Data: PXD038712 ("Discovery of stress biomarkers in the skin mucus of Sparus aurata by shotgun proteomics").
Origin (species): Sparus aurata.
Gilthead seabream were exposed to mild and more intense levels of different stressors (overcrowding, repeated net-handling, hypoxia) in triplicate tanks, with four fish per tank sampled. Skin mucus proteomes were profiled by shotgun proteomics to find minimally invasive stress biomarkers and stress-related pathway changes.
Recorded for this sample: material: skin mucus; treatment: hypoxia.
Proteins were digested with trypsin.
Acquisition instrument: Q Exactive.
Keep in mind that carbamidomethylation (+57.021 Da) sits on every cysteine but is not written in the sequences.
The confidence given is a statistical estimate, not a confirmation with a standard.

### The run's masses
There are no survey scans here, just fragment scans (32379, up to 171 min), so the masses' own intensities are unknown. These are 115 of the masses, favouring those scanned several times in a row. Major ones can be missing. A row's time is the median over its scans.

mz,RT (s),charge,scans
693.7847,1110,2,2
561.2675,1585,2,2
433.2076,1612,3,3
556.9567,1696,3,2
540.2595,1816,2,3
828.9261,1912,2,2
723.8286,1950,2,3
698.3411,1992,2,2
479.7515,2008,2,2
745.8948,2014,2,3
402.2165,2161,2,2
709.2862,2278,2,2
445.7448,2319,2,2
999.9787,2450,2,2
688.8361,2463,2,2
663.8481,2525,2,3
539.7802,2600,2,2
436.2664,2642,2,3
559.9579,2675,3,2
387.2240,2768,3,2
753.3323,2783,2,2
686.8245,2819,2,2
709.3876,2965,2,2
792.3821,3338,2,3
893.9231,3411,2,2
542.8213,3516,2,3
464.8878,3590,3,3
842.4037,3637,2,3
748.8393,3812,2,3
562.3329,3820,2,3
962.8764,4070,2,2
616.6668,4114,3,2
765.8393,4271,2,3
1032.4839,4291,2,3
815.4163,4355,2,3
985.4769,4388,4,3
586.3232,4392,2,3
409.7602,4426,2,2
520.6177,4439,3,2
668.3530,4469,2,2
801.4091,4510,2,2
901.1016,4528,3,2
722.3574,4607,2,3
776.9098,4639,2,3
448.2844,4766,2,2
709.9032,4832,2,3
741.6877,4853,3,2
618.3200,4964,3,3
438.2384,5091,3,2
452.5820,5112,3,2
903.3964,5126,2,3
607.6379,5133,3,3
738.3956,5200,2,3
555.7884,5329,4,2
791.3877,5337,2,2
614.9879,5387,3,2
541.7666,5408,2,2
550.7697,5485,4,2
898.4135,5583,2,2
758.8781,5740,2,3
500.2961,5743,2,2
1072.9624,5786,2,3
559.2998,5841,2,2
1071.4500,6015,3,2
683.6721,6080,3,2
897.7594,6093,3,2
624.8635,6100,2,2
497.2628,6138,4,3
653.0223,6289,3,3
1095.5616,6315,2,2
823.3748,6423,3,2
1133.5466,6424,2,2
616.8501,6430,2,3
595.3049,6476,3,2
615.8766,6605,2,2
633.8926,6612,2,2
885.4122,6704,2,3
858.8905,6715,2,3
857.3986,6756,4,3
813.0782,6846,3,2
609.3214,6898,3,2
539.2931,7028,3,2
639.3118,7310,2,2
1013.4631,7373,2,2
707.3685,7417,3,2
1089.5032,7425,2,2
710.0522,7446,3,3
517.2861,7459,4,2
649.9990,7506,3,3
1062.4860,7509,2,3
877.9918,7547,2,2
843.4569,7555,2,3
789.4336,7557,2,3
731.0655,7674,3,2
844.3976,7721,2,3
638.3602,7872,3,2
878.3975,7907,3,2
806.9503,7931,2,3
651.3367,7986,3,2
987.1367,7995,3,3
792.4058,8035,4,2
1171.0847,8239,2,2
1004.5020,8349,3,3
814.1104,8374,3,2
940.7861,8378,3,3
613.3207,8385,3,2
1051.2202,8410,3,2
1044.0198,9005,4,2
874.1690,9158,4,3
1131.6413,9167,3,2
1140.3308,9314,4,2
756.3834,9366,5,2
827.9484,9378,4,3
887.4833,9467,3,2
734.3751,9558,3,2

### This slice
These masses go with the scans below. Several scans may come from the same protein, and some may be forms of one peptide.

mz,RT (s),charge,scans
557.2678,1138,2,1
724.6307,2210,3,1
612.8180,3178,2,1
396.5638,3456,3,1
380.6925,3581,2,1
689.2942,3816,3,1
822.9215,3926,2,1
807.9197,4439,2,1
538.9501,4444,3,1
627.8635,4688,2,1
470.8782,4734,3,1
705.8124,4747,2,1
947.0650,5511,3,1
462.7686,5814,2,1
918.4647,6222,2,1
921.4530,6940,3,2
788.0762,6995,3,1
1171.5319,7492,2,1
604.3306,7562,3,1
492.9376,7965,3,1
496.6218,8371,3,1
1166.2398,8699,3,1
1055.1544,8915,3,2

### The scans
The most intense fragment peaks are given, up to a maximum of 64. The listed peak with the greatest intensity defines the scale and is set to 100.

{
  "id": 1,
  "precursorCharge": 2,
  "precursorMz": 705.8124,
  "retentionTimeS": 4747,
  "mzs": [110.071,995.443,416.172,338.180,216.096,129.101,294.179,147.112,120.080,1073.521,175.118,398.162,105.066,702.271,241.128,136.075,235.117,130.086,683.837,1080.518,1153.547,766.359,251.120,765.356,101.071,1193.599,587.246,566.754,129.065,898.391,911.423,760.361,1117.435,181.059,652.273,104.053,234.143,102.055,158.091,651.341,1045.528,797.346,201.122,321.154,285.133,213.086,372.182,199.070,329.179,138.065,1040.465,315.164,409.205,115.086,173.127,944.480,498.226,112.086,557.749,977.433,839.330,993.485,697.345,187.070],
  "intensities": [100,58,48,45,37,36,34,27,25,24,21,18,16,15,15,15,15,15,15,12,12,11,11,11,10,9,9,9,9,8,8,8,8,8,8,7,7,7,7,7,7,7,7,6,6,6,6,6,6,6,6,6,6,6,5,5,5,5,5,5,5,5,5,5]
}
Fragment ions: y1 +K 147.112, y2 +F 294.179, y3 +D 409.205, y6 +CLD 797.346, y7 +T 898.391, y8 +P 995.443, y8^2+ 498.226, y9^2+ +H 566.754, b3 +MFH 416.172, b9 1117.435, y1-18 129.101, y1-17 130.086, y8-18 977.433, y9-18^2+ 557.749, b3-18 398.162, a2 251.120, internal HP 235.117, internal FH 285.133, internal PTCLD 587.246, internal PTCLDD 702.271, imm(M) 104.053, imm(H) 110.071, imm(F) 120.080
Candidates, best first: {"MFHPTCLDDFK": 0.99}
Probably co-isolated: TRLEMEIAEYR/2 at m/z 705.86, with y1 175.118, y2 338.180, y5 651.341, b6 760.361, y7 911.423, b8 944.480, y8 1040.465, b9 1073.521, y9 1153.547

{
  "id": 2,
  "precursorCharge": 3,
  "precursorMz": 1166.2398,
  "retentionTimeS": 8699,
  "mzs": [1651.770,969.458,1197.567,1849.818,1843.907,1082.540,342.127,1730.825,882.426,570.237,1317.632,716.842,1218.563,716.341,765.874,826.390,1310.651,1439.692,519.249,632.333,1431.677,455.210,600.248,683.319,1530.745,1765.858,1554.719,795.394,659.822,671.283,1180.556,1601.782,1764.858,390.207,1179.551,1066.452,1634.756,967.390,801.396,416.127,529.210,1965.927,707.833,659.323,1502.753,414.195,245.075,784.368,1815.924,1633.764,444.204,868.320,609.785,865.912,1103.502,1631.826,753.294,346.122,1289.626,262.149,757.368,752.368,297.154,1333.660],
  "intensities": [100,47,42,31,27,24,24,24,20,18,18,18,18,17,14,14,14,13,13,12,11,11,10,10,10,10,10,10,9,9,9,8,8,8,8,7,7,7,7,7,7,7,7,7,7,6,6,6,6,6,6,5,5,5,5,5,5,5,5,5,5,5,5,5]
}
Fragment ions: -
Candidates, best first: no reliable match

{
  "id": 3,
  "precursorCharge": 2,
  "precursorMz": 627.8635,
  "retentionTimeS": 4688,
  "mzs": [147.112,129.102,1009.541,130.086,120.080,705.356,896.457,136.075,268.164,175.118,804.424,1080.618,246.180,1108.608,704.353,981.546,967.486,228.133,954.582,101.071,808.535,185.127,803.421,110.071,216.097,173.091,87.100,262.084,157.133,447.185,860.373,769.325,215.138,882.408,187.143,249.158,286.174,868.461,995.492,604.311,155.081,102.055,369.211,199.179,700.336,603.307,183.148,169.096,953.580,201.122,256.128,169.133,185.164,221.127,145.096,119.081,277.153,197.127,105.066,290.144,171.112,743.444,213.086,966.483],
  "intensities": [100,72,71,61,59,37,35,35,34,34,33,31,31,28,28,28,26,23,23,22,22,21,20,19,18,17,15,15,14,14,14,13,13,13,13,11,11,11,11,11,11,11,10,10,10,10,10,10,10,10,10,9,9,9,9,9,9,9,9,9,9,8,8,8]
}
Fragment ions: y1 +K 147.112, y2 +V 246.180, y7 808.535, b4 447.185, b6 +PR 700.336, b8 +PV 896.457, b9 +L 1009.541, b10 +V 1108.608, y1-18 129.102, y1-17 130.086, a8 868.461, a9 981.546, a10 1080.618, imm(Q) 101.071, imm(F) 120.080
Candidates, best first: {"[Gln->pyro-Glu]-QSFTPRPVLVK": 0.99}
Probably co-isolated: ATLYVTAIEDR/2 at m/z 626.33, with b2 173.091, y1 175.118, b3 286.174, y2 290.144, y5 603.307, y6 704.353, y7 803.421, y8 966.483

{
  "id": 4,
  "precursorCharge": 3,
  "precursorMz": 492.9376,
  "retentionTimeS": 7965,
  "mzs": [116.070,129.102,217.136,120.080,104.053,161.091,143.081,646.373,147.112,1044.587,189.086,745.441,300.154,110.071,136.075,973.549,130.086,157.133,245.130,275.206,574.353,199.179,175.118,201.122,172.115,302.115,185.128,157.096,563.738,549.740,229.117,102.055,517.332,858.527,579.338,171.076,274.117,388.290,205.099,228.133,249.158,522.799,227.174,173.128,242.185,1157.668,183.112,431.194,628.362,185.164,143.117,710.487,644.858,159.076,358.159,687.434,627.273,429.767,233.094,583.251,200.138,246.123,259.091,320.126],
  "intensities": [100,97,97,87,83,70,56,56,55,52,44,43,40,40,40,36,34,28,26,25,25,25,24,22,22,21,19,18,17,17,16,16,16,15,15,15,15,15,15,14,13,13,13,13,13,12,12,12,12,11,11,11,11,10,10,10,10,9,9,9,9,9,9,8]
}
Fragment ions: y1 +K 147.112, y2 +K 275.206, y3 +L 388.290, y4 +E 517.332, y5 +E 646.373, y6 +V 745.441, y7 +L 858.527, y7^2+ 429.767, y8 +D 973.549, y9 +A 1044.587, y9^2+ 522.799, y10 +L 1157.668, y10^2+ 579.338, y11^2+ +M 644.858, b2 +ST 189.086, b3 +M 320.126, y1-18 129.102, y1-17 130.086, y5-18 628.362, b2-18 171.076, b3-18 302.115, a2 161.091, internal LAD 300.154, internal VEE 358.159, internal MLAD 431.194, imm(E) 102.055, imm(M) 104.053
Candidates, best first: {"STMLADLVEELKK": 0.99}

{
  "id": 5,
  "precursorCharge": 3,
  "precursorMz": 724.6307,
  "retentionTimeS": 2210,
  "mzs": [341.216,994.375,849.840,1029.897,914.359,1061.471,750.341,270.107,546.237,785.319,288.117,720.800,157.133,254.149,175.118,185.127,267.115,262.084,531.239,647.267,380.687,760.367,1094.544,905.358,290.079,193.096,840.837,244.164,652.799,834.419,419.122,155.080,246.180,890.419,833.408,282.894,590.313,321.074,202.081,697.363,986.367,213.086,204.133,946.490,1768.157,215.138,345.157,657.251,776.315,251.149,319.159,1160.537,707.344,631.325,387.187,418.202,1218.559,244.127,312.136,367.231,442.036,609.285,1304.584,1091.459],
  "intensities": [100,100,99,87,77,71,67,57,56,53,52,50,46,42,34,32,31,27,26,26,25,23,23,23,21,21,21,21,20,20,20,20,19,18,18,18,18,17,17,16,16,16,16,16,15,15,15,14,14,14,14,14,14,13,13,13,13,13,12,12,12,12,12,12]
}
Fragment ions: y1 +R 175.118, y6 631.325, y7 +E 760.367, y7^2+ 380.687, y10 +SED 1091.459, y10^2+ 546.237, y12^2+ +SD 647.267, y13^2+ +F 720.800, y14^2+ +E 785.319, y15^2+ +E 849.840, y16^2+ +E 914.359, y17^2+ +C 994.375, y18^2+ +A 1029.897, b2 +IA 185.127, b3 +C 345.157, y14-18^2+ 776.315, y15-18^2+ 840.837, y16-18^2+ 905.358, a2 157.133, internal CE-28 262.084, internal CE 290.079, internal CEE 419.122
Candidates, best first: {"IACEEEFSDSEDEGEGGRR": 0.99}

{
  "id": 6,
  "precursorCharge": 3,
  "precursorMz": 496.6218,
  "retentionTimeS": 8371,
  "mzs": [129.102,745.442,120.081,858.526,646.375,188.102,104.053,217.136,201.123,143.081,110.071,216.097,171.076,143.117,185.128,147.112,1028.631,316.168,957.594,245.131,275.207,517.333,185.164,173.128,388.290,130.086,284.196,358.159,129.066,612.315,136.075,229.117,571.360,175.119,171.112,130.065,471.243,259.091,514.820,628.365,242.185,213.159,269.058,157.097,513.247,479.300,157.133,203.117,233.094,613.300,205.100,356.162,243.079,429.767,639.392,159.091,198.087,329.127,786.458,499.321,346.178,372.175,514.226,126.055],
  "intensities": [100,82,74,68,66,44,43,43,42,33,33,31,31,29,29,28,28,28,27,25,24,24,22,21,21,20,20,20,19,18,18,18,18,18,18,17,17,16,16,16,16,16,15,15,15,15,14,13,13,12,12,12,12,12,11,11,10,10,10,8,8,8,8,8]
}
Fragment ions: y1 +K 147.112, y2 +K 275.207, y3 +L 388.290, y4 +E 517.333, y5 +E 646.375, y6 +V 745.442, y7 +L 858.526, y7^2+ 429.767, y8 +V 957.594, y8^2+ 479.300, y9 +A 1028.631, y9^2+ 514.820, y10^2+ +L 571.360, b2 +NT 216.097, y1-18 129.102, y1-17 130.086, y4-18 499.321, y5-18 628.365, b2-18 198.087, b3-18 329.127, b5-18 513.247, b5-17 514.226, b6-18 612.315, b6-17 613.300, a2 188.102, internal AV-28 143.117, internal LA-28 157.133, internal AV 171.112, internal LA 185.128, internal VL-28 185.164, internal VE-28 201.123, internal TM-28 205.100, internal VL 213.159, internal ML-28 217.136, internal VE 229.117, internal TM 233.094, internal LK 242.185, internal ML 245.131, internal EE 259.091, internal LAV 284.196, internal MLA 316.168, internal TML 346.178, internal VEE 358.159, internal EEL 372.175, internal LVEE 471.243, imm(M) 104.053
Candidates, best first: {"NTMLAVLVEELKK": 0.99}

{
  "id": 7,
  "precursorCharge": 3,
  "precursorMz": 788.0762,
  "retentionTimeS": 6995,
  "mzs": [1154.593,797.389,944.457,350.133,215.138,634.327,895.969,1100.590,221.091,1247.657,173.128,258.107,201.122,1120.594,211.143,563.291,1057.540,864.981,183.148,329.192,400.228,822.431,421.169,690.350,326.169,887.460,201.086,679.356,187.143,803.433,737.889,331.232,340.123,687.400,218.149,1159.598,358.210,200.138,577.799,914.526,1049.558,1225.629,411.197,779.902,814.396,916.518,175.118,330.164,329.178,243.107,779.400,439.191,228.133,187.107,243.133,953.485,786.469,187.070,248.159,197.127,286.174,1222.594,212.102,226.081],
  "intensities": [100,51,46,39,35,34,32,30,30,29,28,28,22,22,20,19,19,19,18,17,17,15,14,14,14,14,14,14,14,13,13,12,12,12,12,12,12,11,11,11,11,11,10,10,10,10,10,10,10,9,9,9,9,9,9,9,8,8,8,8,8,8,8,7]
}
Fragment ions: y6 690.350, y7 +L 803.433, y8 +L 916.518, y16^2+ 895.969, y17^2+ +D 953.485, b2 +EI 243.133, y3-17 400.228, y16-17^2+ 887.460, b3-18 326.169, a2 215.138
Candidates, best first: {"EITLDPNTANTYLLLSEGNRK": 0.90}

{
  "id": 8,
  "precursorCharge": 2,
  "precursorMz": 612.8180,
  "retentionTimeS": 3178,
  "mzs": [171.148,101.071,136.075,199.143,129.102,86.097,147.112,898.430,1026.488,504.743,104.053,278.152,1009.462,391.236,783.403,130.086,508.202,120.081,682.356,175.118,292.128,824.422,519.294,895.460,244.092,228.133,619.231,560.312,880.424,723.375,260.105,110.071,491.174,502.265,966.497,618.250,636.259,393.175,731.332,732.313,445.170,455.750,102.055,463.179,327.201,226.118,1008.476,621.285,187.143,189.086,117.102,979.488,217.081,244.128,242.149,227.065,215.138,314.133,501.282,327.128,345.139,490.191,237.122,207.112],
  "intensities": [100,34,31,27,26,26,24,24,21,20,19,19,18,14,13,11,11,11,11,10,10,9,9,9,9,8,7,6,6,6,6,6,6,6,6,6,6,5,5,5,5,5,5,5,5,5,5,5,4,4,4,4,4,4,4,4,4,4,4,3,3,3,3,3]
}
Fragment ions: y1 +K 147.112, y2 +M 278.152, y3 +I 391.236, y4 +Q 519.294, y5 +Y 682.356, y6 +T 783.403, y7 +D 898.430, y8 +Q 1026.488, b2 +VV 199.143, b3 +Q 327.201, y1-18 129.102, y1-17 130.086, y4-18 501.282, y4-17 502.265, y7-18 880.424, y8-18 1008.476, y8-17 1009.462, y8-18^2+ 504.743, a2 171.148, internal DT-28 189.086, internal DT 217.081, internal VQ 228.133, internal QI 242.149, internal QD 244.092, internal YQ 292.128, internal QDT-18 327.128, internal QDT 345.139, internal TYQ 393.175, internal QDTY 508.202, imm(L/I) 86.097, imm(Q) 101.071, imm(M) 104.053, imm(Y) 136.075
Candidates, best first: {"VVQDTYQIMK": 0.99}

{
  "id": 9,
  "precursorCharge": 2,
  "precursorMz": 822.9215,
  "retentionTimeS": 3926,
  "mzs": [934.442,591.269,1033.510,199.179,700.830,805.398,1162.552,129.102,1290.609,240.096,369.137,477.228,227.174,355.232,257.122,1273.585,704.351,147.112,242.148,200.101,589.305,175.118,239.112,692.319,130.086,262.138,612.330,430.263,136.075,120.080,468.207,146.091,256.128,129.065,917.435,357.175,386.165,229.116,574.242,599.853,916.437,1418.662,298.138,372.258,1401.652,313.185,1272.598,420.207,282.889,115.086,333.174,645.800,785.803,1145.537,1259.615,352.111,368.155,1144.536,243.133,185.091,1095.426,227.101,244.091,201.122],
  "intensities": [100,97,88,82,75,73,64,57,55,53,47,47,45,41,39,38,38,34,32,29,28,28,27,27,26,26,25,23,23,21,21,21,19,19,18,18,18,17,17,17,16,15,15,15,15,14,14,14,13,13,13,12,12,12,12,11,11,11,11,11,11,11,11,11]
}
Fragment ions: y1 +K 147.112, y2 +D 262.138, y3 +A 333.174, y4 +S 420.207, y5 +G 477.228, y6 +N 591.269, y7 +I 704.351, y8 +T 805.398, y9 +E 934.442, y10 +V 1033.510, y11 +E 1162.552, y12 +Q 1290.609, y13 +Q 1418.662, b2 +LL 227.174, b3 +Q 355.232, b5 +QE 612.330, y1-18 129.102, y1-17 130.086, y6-17 574.242, y9-18 916.437, y11-18 1144.536, y12-18 1272.598, y12-17 1273.585, y13-18^2+ 700.830, a2 199.179, internal EV-28 201.122, internal EV 229.116, internal LQ 242.148, internal QQ 257.122, internal QEV 357.175, internal QQE-18 368.155, internal QQE 386.165, y9-18 isotope 917.435, y11-18 isotope 1145.537
Candidates, best first: {"LLQQEVETINGSADK": 0.90}

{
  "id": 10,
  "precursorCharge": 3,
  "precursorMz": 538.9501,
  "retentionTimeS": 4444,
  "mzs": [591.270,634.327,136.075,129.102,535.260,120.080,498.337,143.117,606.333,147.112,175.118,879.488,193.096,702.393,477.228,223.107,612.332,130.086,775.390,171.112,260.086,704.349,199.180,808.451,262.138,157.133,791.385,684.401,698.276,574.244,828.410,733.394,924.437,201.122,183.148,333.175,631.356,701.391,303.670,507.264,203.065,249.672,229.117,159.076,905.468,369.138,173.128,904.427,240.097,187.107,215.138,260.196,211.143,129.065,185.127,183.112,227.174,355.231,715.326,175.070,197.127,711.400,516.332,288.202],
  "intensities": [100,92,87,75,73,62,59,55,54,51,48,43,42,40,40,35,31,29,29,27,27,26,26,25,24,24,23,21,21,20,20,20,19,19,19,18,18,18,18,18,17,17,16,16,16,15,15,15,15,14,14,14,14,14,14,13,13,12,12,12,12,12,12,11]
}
Fragment ions: y1 +K 147.112, y2 +D 262.138, y3 +A 333.175, y5 +GS 477.228, y6 +N 591.270, y7 +I 704.349, y8 +A 775.390, y9 +E 904.427, b2 +LL 227.174, b3 +Q 355.231, b5 +QE 612.332, b6 +V 711.400, y1-18 129.102, y1-17 130.086, y6-17 574.244, a2 199.180
Candidates, best first: {"LLQQEVEAINGSADK": 0.99}

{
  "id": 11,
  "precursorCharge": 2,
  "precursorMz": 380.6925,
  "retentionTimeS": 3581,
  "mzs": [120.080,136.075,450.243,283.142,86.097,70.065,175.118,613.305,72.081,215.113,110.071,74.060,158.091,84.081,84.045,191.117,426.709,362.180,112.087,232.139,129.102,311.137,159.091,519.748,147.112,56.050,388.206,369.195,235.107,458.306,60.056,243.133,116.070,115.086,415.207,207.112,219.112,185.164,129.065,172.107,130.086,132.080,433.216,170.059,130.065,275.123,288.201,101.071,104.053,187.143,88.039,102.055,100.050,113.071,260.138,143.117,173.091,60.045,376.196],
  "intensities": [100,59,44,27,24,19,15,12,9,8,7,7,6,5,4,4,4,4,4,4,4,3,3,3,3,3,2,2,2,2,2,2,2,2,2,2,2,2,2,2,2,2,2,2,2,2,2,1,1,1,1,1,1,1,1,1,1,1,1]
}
Fragment ions: -
Candidates, best first: no peptide assigned

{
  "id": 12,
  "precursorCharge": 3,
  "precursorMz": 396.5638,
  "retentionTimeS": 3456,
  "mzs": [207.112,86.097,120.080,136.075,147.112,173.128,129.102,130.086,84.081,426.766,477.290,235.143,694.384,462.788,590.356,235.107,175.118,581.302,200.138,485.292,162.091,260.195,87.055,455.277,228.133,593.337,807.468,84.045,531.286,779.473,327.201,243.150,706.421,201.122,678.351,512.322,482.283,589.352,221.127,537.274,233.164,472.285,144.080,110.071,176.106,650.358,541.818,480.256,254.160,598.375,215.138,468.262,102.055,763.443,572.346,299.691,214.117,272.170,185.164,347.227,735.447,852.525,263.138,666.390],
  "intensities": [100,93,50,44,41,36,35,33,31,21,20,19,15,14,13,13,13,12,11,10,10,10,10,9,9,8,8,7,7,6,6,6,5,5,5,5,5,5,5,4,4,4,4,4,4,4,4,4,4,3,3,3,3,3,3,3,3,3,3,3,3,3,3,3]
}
Fragment ions: y1 +K 147.112, y2 +L 260.195, y7 852.525, y7^2+ 426.766, y8^2+ +T 477.290, b2 +SF 235.107, y1-18 129.102, y1-17 130.086, y4-17 485.292, y4-17^2+ 243.150, y9-18^2+ 541.818, a2 207.112, internal PR 254.160, internal PRPE 480.256, internal PRPEL 593.337, internal PRPELL 706.421, imm(E-18) 84.045, imm(K-17) 84.081, imm(L/I) 86.097, imm(E) 102.055, imm(F) 120.080
Candidates, best first: {"SFTPRPELLK": 0.90}

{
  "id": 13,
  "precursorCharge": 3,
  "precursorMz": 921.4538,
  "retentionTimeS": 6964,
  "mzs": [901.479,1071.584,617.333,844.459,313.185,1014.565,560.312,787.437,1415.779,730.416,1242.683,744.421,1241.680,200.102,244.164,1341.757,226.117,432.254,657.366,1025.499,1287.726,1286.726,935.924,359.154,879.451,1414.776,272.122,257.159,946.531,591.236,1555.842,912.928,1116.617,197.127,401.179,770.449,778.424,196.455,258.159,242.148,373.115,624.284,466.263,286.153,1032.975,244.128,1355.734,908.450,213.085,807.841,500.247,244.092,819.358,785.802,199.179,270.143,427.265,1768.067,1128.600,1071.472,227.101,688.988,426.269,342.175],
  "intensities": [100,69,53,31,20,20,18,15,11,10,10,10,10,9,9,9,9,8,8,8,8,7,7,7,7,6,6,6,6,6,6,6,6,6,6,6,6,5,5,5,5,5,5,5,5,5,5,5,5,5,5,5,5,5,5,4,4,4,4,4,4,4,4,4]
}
Fragment ions: -
Candidates, best first: none found

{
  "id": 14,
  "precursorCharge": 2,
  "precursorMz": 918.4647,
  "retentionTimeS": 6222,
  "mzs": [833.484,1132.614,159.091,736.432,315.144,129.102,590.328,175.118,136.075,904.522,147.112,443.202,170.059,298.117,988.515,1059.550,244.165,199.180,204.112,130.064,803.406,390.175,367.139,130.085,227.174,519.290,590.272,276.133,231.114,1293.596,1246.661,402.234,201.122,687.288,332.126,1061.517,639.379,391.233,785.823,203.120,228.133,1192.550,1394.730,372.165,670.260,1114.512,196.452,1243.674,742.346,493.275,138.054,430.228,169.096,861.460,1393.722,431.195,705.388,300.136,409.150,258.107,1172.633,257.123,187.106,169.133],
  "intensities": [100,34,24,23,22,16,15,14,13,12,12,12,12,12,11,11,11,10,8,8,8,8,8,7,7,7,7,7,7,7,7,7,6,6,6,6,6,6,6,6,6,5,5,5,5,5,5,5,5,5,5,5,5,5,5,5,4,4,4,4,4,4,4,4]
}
Fragment ions: y1 +K 147.112, y2 +P 244.165, y6 639.379, y7 +P 736.432, y8 +P 833.484, y9 +A 904.522, y11 +PM 1132.614, y12 +N 1246.661, y13 +F 1393.722, b2 +WQ 315.144, b3 +Q 443.202, b4 +F 590.272, y1-18 129.102, y1-17 130.085, b2-17 298.117, b5-17 687.288, internal AP 169.096, internal VQ 228.133, internal QQ 257.123, internal QF 276.133, internal PMA 300.136, internal QFN 390.175, internal PPPV 391.233, internal PPVQA 493.275, internal PPPVQ 519.290, internal PPPVQA 590.328, imm(W) 159.091, y13 isotope 1394.730
Candidates, best first: {"WQQFNPMAPPPVQAPK": 0.99}

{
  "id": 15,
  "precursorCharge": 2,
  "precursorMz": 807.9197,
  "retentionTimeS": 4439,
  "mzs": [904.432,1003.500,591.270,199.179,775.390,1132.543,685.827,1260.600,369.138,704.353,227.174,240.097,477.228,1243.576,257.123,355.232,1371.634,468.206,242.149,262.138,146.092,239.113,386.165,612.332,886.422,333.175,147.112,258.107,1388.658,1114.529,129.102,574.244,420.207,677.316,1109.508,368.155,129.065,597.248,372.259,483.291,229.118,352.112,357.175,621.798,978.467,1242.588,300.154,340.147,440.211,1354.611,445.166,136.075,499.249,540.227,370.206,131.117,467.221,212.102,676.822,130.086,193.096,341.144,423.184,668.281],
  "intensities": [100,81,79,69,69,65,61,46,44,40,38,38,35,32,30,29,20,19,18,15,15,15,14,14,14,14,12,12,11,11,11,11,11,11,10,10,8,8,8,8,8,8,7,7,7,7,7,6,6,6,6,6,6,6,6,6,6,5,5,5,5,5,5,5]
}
The same neutral mass as scan 10, in a different charge state and at about the same time. The peaks in common include scan 10's y1, y2, y3, y5, y6, y7, y8 and y9.
Fragment ions: y1 +K 147.112, y2 +D 262.138, y3 +A 333.175, y4 +S 420.207, y5 +G 477.228, y6 +N 591.270, y7 +I 704.353, y8 +A 775.390, y9 +E 904.432, y10 +V 1003.500, y11 +E 1132.543, y12 +Q 1260.600, y13 +Q 1388.658, b2 +LL 227.174, b3 +Q 355.232, b4 +Q 483.291, b5 +E 612.332, y1-18 129.102, y1-17 130.086, y6-17 574.244, y9-18 886.422, y11-18 1114.529, y12-18 1242.588, y12-17 1243.576, y12-18^2+ 621.798, y13-17 1371.634, y13-18^2+ 685.827, a2 199.179, internal EV 229.118, internal QE-18 240.097, internal LQ 242.149, internal QQ 257.123, internal QE 258.107, internal VEA 300.154, internal QEV 357.175, internal QQE-18 368.155, internal LQQ 370.206, internal QQE 386.165, internal LQQE 499.249
Candidates, best first: {"LLQQEVEAINGSADK": 0.99}

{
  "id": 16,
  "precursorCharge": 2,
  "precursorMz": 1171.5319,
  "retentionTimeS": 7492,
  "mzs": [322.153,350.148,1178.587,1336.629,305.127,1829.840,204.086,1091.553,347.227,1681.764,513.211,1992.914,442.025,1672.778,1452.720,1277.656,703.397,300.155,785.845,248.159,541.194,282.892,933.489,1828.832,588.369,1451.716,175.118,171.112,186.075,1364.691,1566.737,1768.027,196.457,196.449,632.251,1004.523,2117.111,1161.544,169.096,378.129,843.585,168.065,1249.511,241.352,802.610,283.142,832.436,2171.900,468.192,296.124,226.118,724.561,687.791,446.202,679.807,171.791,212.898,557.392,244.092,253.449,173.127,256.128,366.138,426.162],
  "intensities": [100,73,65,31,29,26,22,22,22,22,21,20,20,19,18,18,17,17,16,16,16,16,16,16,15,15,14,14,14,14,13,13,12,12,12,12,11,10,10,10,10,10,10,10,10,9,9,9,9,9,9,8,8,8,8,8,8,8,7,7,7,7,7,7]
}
Fragment ions: -
Candidates, best first: unknown

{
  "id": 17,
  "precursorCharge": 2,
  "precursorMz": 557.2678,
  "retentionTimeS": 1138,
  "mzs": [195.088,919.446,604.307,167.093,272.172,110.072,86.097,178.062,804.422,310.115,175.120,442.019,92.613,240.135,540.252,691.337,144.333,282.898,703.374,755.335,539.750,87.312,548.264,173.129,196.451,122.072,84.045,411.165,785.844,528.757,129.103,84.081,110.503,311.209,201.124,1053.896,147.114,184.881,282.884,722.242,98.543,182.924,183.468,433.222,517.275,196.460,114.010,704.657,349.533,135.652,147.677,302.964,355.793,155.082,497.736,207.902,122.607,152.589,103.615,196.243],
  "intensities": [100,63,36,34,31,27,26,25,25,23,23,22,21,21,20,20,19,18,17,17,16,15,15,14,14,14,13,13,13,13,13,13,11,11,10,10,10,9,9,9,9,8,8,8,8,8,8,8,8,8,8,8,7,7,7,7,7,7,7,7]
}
Fragment ions: y1 +R 175.120, y5 517.275, y6 +S 604.307, y7 +V 703.374, y8 +T 804.422, y9 +D 919.446, y10^2+ +H 528.757, b2 +GH 195.088, b3 +D 310.115, b4 +T 411.165, a2 167.093, prec-18^2+ 548.264, internal TV-28 173.129, internal TV 201.124, imm(E-18) 84.045, imm(H) 110.072
Candidates, best first: {"GHDTVSAAAER": 0.99}

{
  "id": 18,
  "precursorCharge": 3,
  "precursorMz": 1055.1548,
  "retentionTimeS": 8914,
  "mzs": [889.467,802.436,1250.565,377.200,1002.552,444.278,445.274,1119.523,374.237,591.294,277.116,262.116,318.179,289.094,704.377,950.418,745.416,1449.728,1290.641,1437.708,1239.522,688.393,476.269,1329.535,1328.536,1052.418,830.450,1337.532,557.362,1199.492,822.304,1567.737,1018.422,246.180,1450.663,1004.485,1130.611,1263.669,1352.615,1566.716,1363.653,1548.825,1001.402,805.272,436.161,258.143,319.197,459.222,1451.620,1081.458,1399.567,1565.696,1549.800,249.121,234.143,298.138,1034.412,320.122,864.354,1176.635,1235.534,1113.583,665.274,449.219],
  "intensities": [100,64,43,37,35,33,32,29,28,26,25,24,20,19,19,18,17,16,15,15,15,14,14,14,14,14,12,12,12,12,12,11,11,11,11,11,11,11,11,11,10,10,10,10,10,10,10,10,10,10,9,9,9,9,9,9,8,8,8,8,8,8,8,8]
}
Fragment ions: y2 +VK 246.180, y4 +GA 374.237, y5 +A 445.274, y8 +GSV 688.393, y9 +G 745.416, y10 +G 802.436, y11 +S 889.467, y12 +L 1002.552, y13 +Q 1130.611, y14 +C 1290.641, y15 +F 1437.708, b2 +FN 262.116, b7 822.304, b9 +PV 1018.422, b12 +FDG 1337.532, y13-17 1113.583, b7-17 805.272, b9-17 1001.402, internal LSG 258.143, internal GLF 318.179, internal FDG 320.122, internal FCQ 436.161, internal PVFD 459.222
Candidates, best first: {"FNVGEDCPVFDGLFEFCQLSGGGSVAGAVK": 0.99}

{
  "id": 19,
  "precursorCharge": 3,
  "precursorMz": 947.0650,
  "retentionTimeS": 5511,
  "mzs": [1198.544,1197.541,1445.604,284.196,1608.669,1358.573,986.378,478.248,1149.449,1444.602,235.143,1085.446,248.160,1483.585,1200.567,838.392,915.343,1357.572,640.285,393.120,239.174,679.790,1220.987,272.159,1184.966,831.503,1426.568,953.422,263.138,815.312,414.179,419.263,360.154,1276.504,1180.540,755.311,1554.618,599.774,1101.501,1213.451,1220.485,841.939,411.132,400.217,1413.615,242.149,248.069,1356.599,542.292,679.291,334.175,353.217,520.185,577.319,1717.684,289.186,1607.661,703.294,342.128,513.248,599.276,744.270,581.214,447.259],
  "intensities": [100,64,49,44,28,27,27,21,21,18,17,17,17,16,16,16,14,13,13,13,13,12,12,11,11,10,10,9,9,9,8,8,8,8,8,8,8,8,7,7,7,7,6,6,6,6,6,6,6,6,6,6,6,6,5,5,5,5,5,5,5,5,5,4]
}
Fragment ions: y5 640.285, y6 +D 755.311, y7 +C 915.343, y8 +A 986.378, y9 +V 1085.446, y12 +PED 1426.568, y13 +G 1483.585, y14 +A 1554.618, y15 +Y 1717.684, y20^2+ 1149.449, y21^2+ +A 1184.966, y22^2+ +A 1220.485, b3 +TGL 272.159, b4 +Q 400.217, b6 +AA 542.292, b13 1356.599, b14 +G 1413.615, internal PED 342.128, internal PADHC 581.214, internal PADHCY 744.270, y22^2+ isotope 1220.987
Candidates, best first: {"TGLQAAPADHCYAGPEDVACDFCTGR": 0.99}
Probably co-isolated: IAVYSCPFDCTVTETK/2 at m/z 945.93, with y2 248.160, b3 284.196, b4 447.259, y4 478.248, y5 577.319, y7 838.392, y8 953.422, y10 1197.541, y11 1357.572, y12 1444.602, y13 1607.661

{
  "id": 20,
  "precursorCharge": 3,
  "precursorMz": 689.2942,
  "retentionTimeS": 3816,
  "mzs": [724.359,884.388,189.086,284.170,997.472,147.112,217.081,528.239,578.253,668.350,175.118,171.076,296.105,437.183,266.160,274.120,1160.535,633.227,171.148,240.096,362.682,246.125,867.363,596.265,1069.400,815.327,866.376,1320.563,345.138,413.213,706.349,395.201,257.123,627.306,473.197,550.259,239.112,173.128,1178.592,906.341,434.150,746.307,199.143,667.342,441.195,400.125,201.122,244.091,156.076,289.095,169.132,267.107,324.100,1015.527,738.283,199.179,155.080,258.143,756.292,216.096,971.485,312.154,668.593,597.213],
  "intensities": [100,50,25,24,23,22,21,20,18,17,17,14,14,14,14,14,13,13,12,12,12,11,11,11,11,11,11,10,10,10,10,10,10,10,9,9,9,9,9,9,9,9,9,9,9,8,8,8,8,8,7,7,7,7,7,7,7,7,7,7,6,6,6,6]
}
Fragment ions: y1 +K 147.112, y2 +H 284.170, y3 +E 413.213, y4 +D 528.239, y5 +V 627.306, y6 +P 724.359, y6^2+ 362.682, y7 +C 884.388, y8 +L 997.472, y9 +Y 1160.535, y10 +C 1320.563, b2 +TD 217.081, b3 +Q 345.138, b4 +Q 473.197, b5 +C 633.227, b6 +I 746.307, b7 +C 906.341, b8 +Y 1069.400, y2-18 266.160, y3-18 395.201, y6-18 706.349, y7-18 866.376, y7-17 867.363, a2 189.086, internal DQ-28 216.096, internal EH-28 239.112, internal DQ 244.091, internal CI-28 246.125, internal QQ 257.123, internal EH 267.107, internal CI 274.120, internal QC 289.095, internal CY-28 296.105, internal PVD 312.154, internal CY 324.100, internal CIC 434.150, internal ICY 437.183, internal PVDE 441.195, internal PVDEH 578.253, internal CICY 597.213
Candidates, best first: {"TDQQCICYLCPVDEHK": 0.99}

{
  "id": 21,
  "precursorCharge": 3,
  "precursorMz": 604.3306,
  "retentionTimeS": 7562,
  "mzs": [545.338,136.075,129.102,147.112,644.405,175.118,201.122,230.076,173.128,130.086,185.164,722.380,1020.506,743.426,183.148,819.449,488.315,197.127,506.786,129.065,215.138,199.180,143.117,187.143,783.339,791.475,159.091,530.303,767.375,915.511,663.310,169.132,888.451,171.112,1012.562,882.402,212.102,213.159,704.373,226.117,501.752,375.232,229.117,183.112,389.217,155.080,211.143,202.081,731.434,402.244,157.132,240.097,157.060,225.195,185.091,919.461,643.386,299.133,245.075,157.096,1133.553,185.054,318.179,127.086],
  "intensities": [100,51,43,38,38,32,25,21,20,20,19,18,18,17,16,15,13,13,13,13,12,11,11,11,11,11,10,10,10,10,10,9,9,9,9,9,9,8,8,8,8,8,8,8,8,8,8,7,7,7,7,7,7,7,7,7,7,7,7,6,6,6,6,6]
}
Fragment ions: y1 +R 175.118, y3 +LS 375.232, y4 +L 488.315, y5 +G 545.338, y6 +V 644.405, y7 +F 791.475, b2 +PL 211.143, b6^2+ 318.179, b7 +S 722.380, b10 +PSN 1020.506, b5-18 530.303, b7-18 704.373, b9-18 888.451, b10-18^2+ 501.752, a2 183.148, internal PSN 299.133
Candidates, best first: {"PLLHSSSPSNFVGLLSR": 0.99}

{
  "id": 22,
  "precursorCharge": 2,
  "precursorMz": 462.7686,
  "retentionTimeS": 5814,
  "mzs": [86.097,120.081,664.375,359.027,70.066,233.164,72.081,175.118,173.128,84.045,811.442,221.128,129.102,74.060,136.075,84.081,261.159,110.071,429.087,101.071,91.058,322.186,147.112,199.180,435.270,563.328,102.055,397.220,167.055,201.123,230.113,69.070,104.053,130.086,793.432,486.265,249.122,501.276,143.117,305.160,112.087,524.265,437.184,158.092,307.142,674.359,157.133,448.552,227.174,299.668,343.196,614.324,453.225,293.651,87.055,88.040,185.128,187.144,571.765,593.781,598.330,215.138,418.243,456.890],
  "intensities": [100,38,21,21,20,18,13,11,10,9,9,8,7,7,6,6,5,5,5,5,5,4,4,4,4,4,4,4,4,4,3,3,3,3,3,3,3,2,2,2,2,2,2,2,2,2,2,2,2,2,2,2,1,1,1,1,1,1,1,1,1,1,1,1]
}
Fragment ions: y1 +R 175.118, y2 +F 322.186, y3 +L 435.270, y4 +Q 563.328, y5 +T 664.375, y6 +F 811.442, b2 +IF 261.159, y1-17 158.092, y2-17 305.160, y3-17 418.243, y6-18 793.432, y6-18^2+ 397.220, a2 233.164, internal FT-28 221.128, internal TQ 230.113, internal FT 249.122, internal TQL 343.196, imm(T) 74.060, imm(Q-17) 84.045, imm(L/I) 86.097, imm(Q) 101.071, imm(R-17) 112.087, imm(F) 120.081
Candidates, best first: {"IFTQLFR": 0.99}

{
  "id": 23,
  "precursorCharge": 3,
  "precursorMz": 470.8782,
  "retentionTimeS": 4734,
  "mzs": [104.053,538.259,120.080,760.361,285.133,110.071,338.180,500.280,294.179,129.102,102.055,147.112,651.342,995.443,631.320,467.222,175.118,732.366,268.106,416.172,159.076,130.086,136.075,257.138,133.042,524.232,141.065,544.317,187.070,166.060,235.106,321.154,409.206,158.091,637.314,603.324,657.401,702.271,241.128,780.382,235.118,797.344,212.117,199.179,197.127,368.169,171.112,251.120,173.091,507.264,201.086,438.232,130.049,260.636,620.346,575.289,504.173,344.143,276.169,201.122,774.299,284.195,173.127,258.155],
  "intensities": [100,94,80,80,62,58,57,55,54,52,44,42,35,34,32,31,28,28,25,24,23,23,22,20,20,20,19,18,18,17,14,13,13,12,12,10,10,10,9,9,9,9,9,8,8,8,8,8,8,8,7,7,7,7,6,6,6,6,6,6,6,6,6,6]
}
The same neutral mass as scan 1, at another charge and at about the same time. Recurring here: scan 1's b3, y1, y2, y3, y6 and y8.
Fragment ions: y1 +K 147.112, y2 +F 294.179, y3 +D 409.206, y4 +D 524.232, y5 +L 637.314, y6 +C 797.344, y8 +PT 995.443, b3 +MFH 416.172, b6 +PTC 774.299, y1-18 129.102, y1-17 130.086, y2-18 276.169, a2 251.120, internal LDD 344.143, internal CLDD 504.173, internal PTCLDD 702.271, imm(M) 104.053, imm(H) 110.071, imm(F) 120.080, imm(C(cam)) 133.042
Candidates, best first: {"MFHPTCLDDFK": 0.99}
Probably co-isolated: TRLEMEIAEYR/3 at m/z 470.91, with y1 175.118, b2 258.155, y2 338.180, y3 467.222, b4 500.280, y4 538.259, b5 631.320, y5 651.342, b6 760.361, y6 780.382

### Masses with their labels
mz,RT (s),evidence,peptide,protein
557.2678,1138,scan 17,GHDTVSAAAER,Tripartite motif-containing protein 16-like (A0A671WRW1)
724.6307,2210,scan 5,IACEEEFSDSEDEGEGGRR,HDAC1
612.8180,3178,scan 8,VVQDTYQIMK,HGS
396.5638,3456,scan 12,SFTPRPELLK,Tripartite motif-containing protein 16-like (A0A671WRW1)
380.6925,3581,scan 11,not assigned,-
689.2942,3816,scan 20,TDQQCICYLCPVDEHK,Tripartite motif-containing protein 16-like (A0A671WRW1)
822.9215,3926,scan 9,LLQQEVETINGSADK,a variant or close relative of Tripartite motif-containing protein 16-like (A0A671WRW1)
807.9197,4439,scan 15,LLQQEVEAINGSADK,Tripartite motif-containing protein 16-like (A0A671WRW1)
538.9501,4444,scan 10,LLQQEVEAINGSADK,Tripartite motif-containing protein 16-like (A0A671WRW1)
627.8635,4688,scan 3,[Gln->pyro-Glu]-QSFTPRPVLVK,a variant or close relative of Tripartite motif-containing protein 16-like (A0A671WRW1)
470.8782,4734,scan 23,MFHPTCLDDFK,GSTM3
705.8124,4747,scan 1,MFHPTCLDDFK,GSTM3
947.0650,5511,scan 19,TGLQAAPADHCYAGPEDVACDFCTGR,a variant or close relative of Tripartite motif-containing protein 16-like (A0A671WRW1)
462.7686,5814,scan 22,IFTQLFR,a variant or close relative of Tripartite motif-containing protein 16-like (A0A671WRW1)
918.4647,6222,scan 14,WQQFNPMAPPPVQAPK,parp4
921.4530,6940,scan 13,not assigned,-
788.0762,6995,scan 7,EITLDPNTANTYLLLSEGNRK,Tripartite motif-containing protein 16-like (A0A671WRW1)
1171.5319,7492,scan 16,not assigned,-
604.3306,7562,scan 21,PLLHSSSPSNFVGLLSR,parp4
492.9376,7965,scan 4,STMLADLVEELKK,a variant or close relative of Tripartite motif-containing protein 16-like (A0A671WRW1)
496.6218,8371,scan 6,NTMLAVLVEELKK,Tripartite motif-containing protein 16-like (A0A671WRW1)
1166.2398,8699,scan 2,not assigned,-
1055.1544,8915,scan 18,FNVGEDCPVFDGLFEFCQLSGGGSVAGAVK,HDAC1

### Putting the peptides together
- Scans 3, 4, 6, 7, 9, 10, 12, 15, 17, 19, 20 and 22: 11 peptides of Tripartite motif-containing protein 16-like (A0A671WRW1) or of its close relatives.
- Scans 5 and 18: 2 peptides of Histone deacetylase 1 (HDAC1, A0A671WHX6). These scans cover residues 95-124 and 415-433 of its 490 residues.
- Scans 14 and 21: 2 peptides of Poly [ADP-ribose] polymerase (parp4, A0A671Z2W0). These scans cover residues 453-469 and 1078-1093 of its 1856 residues.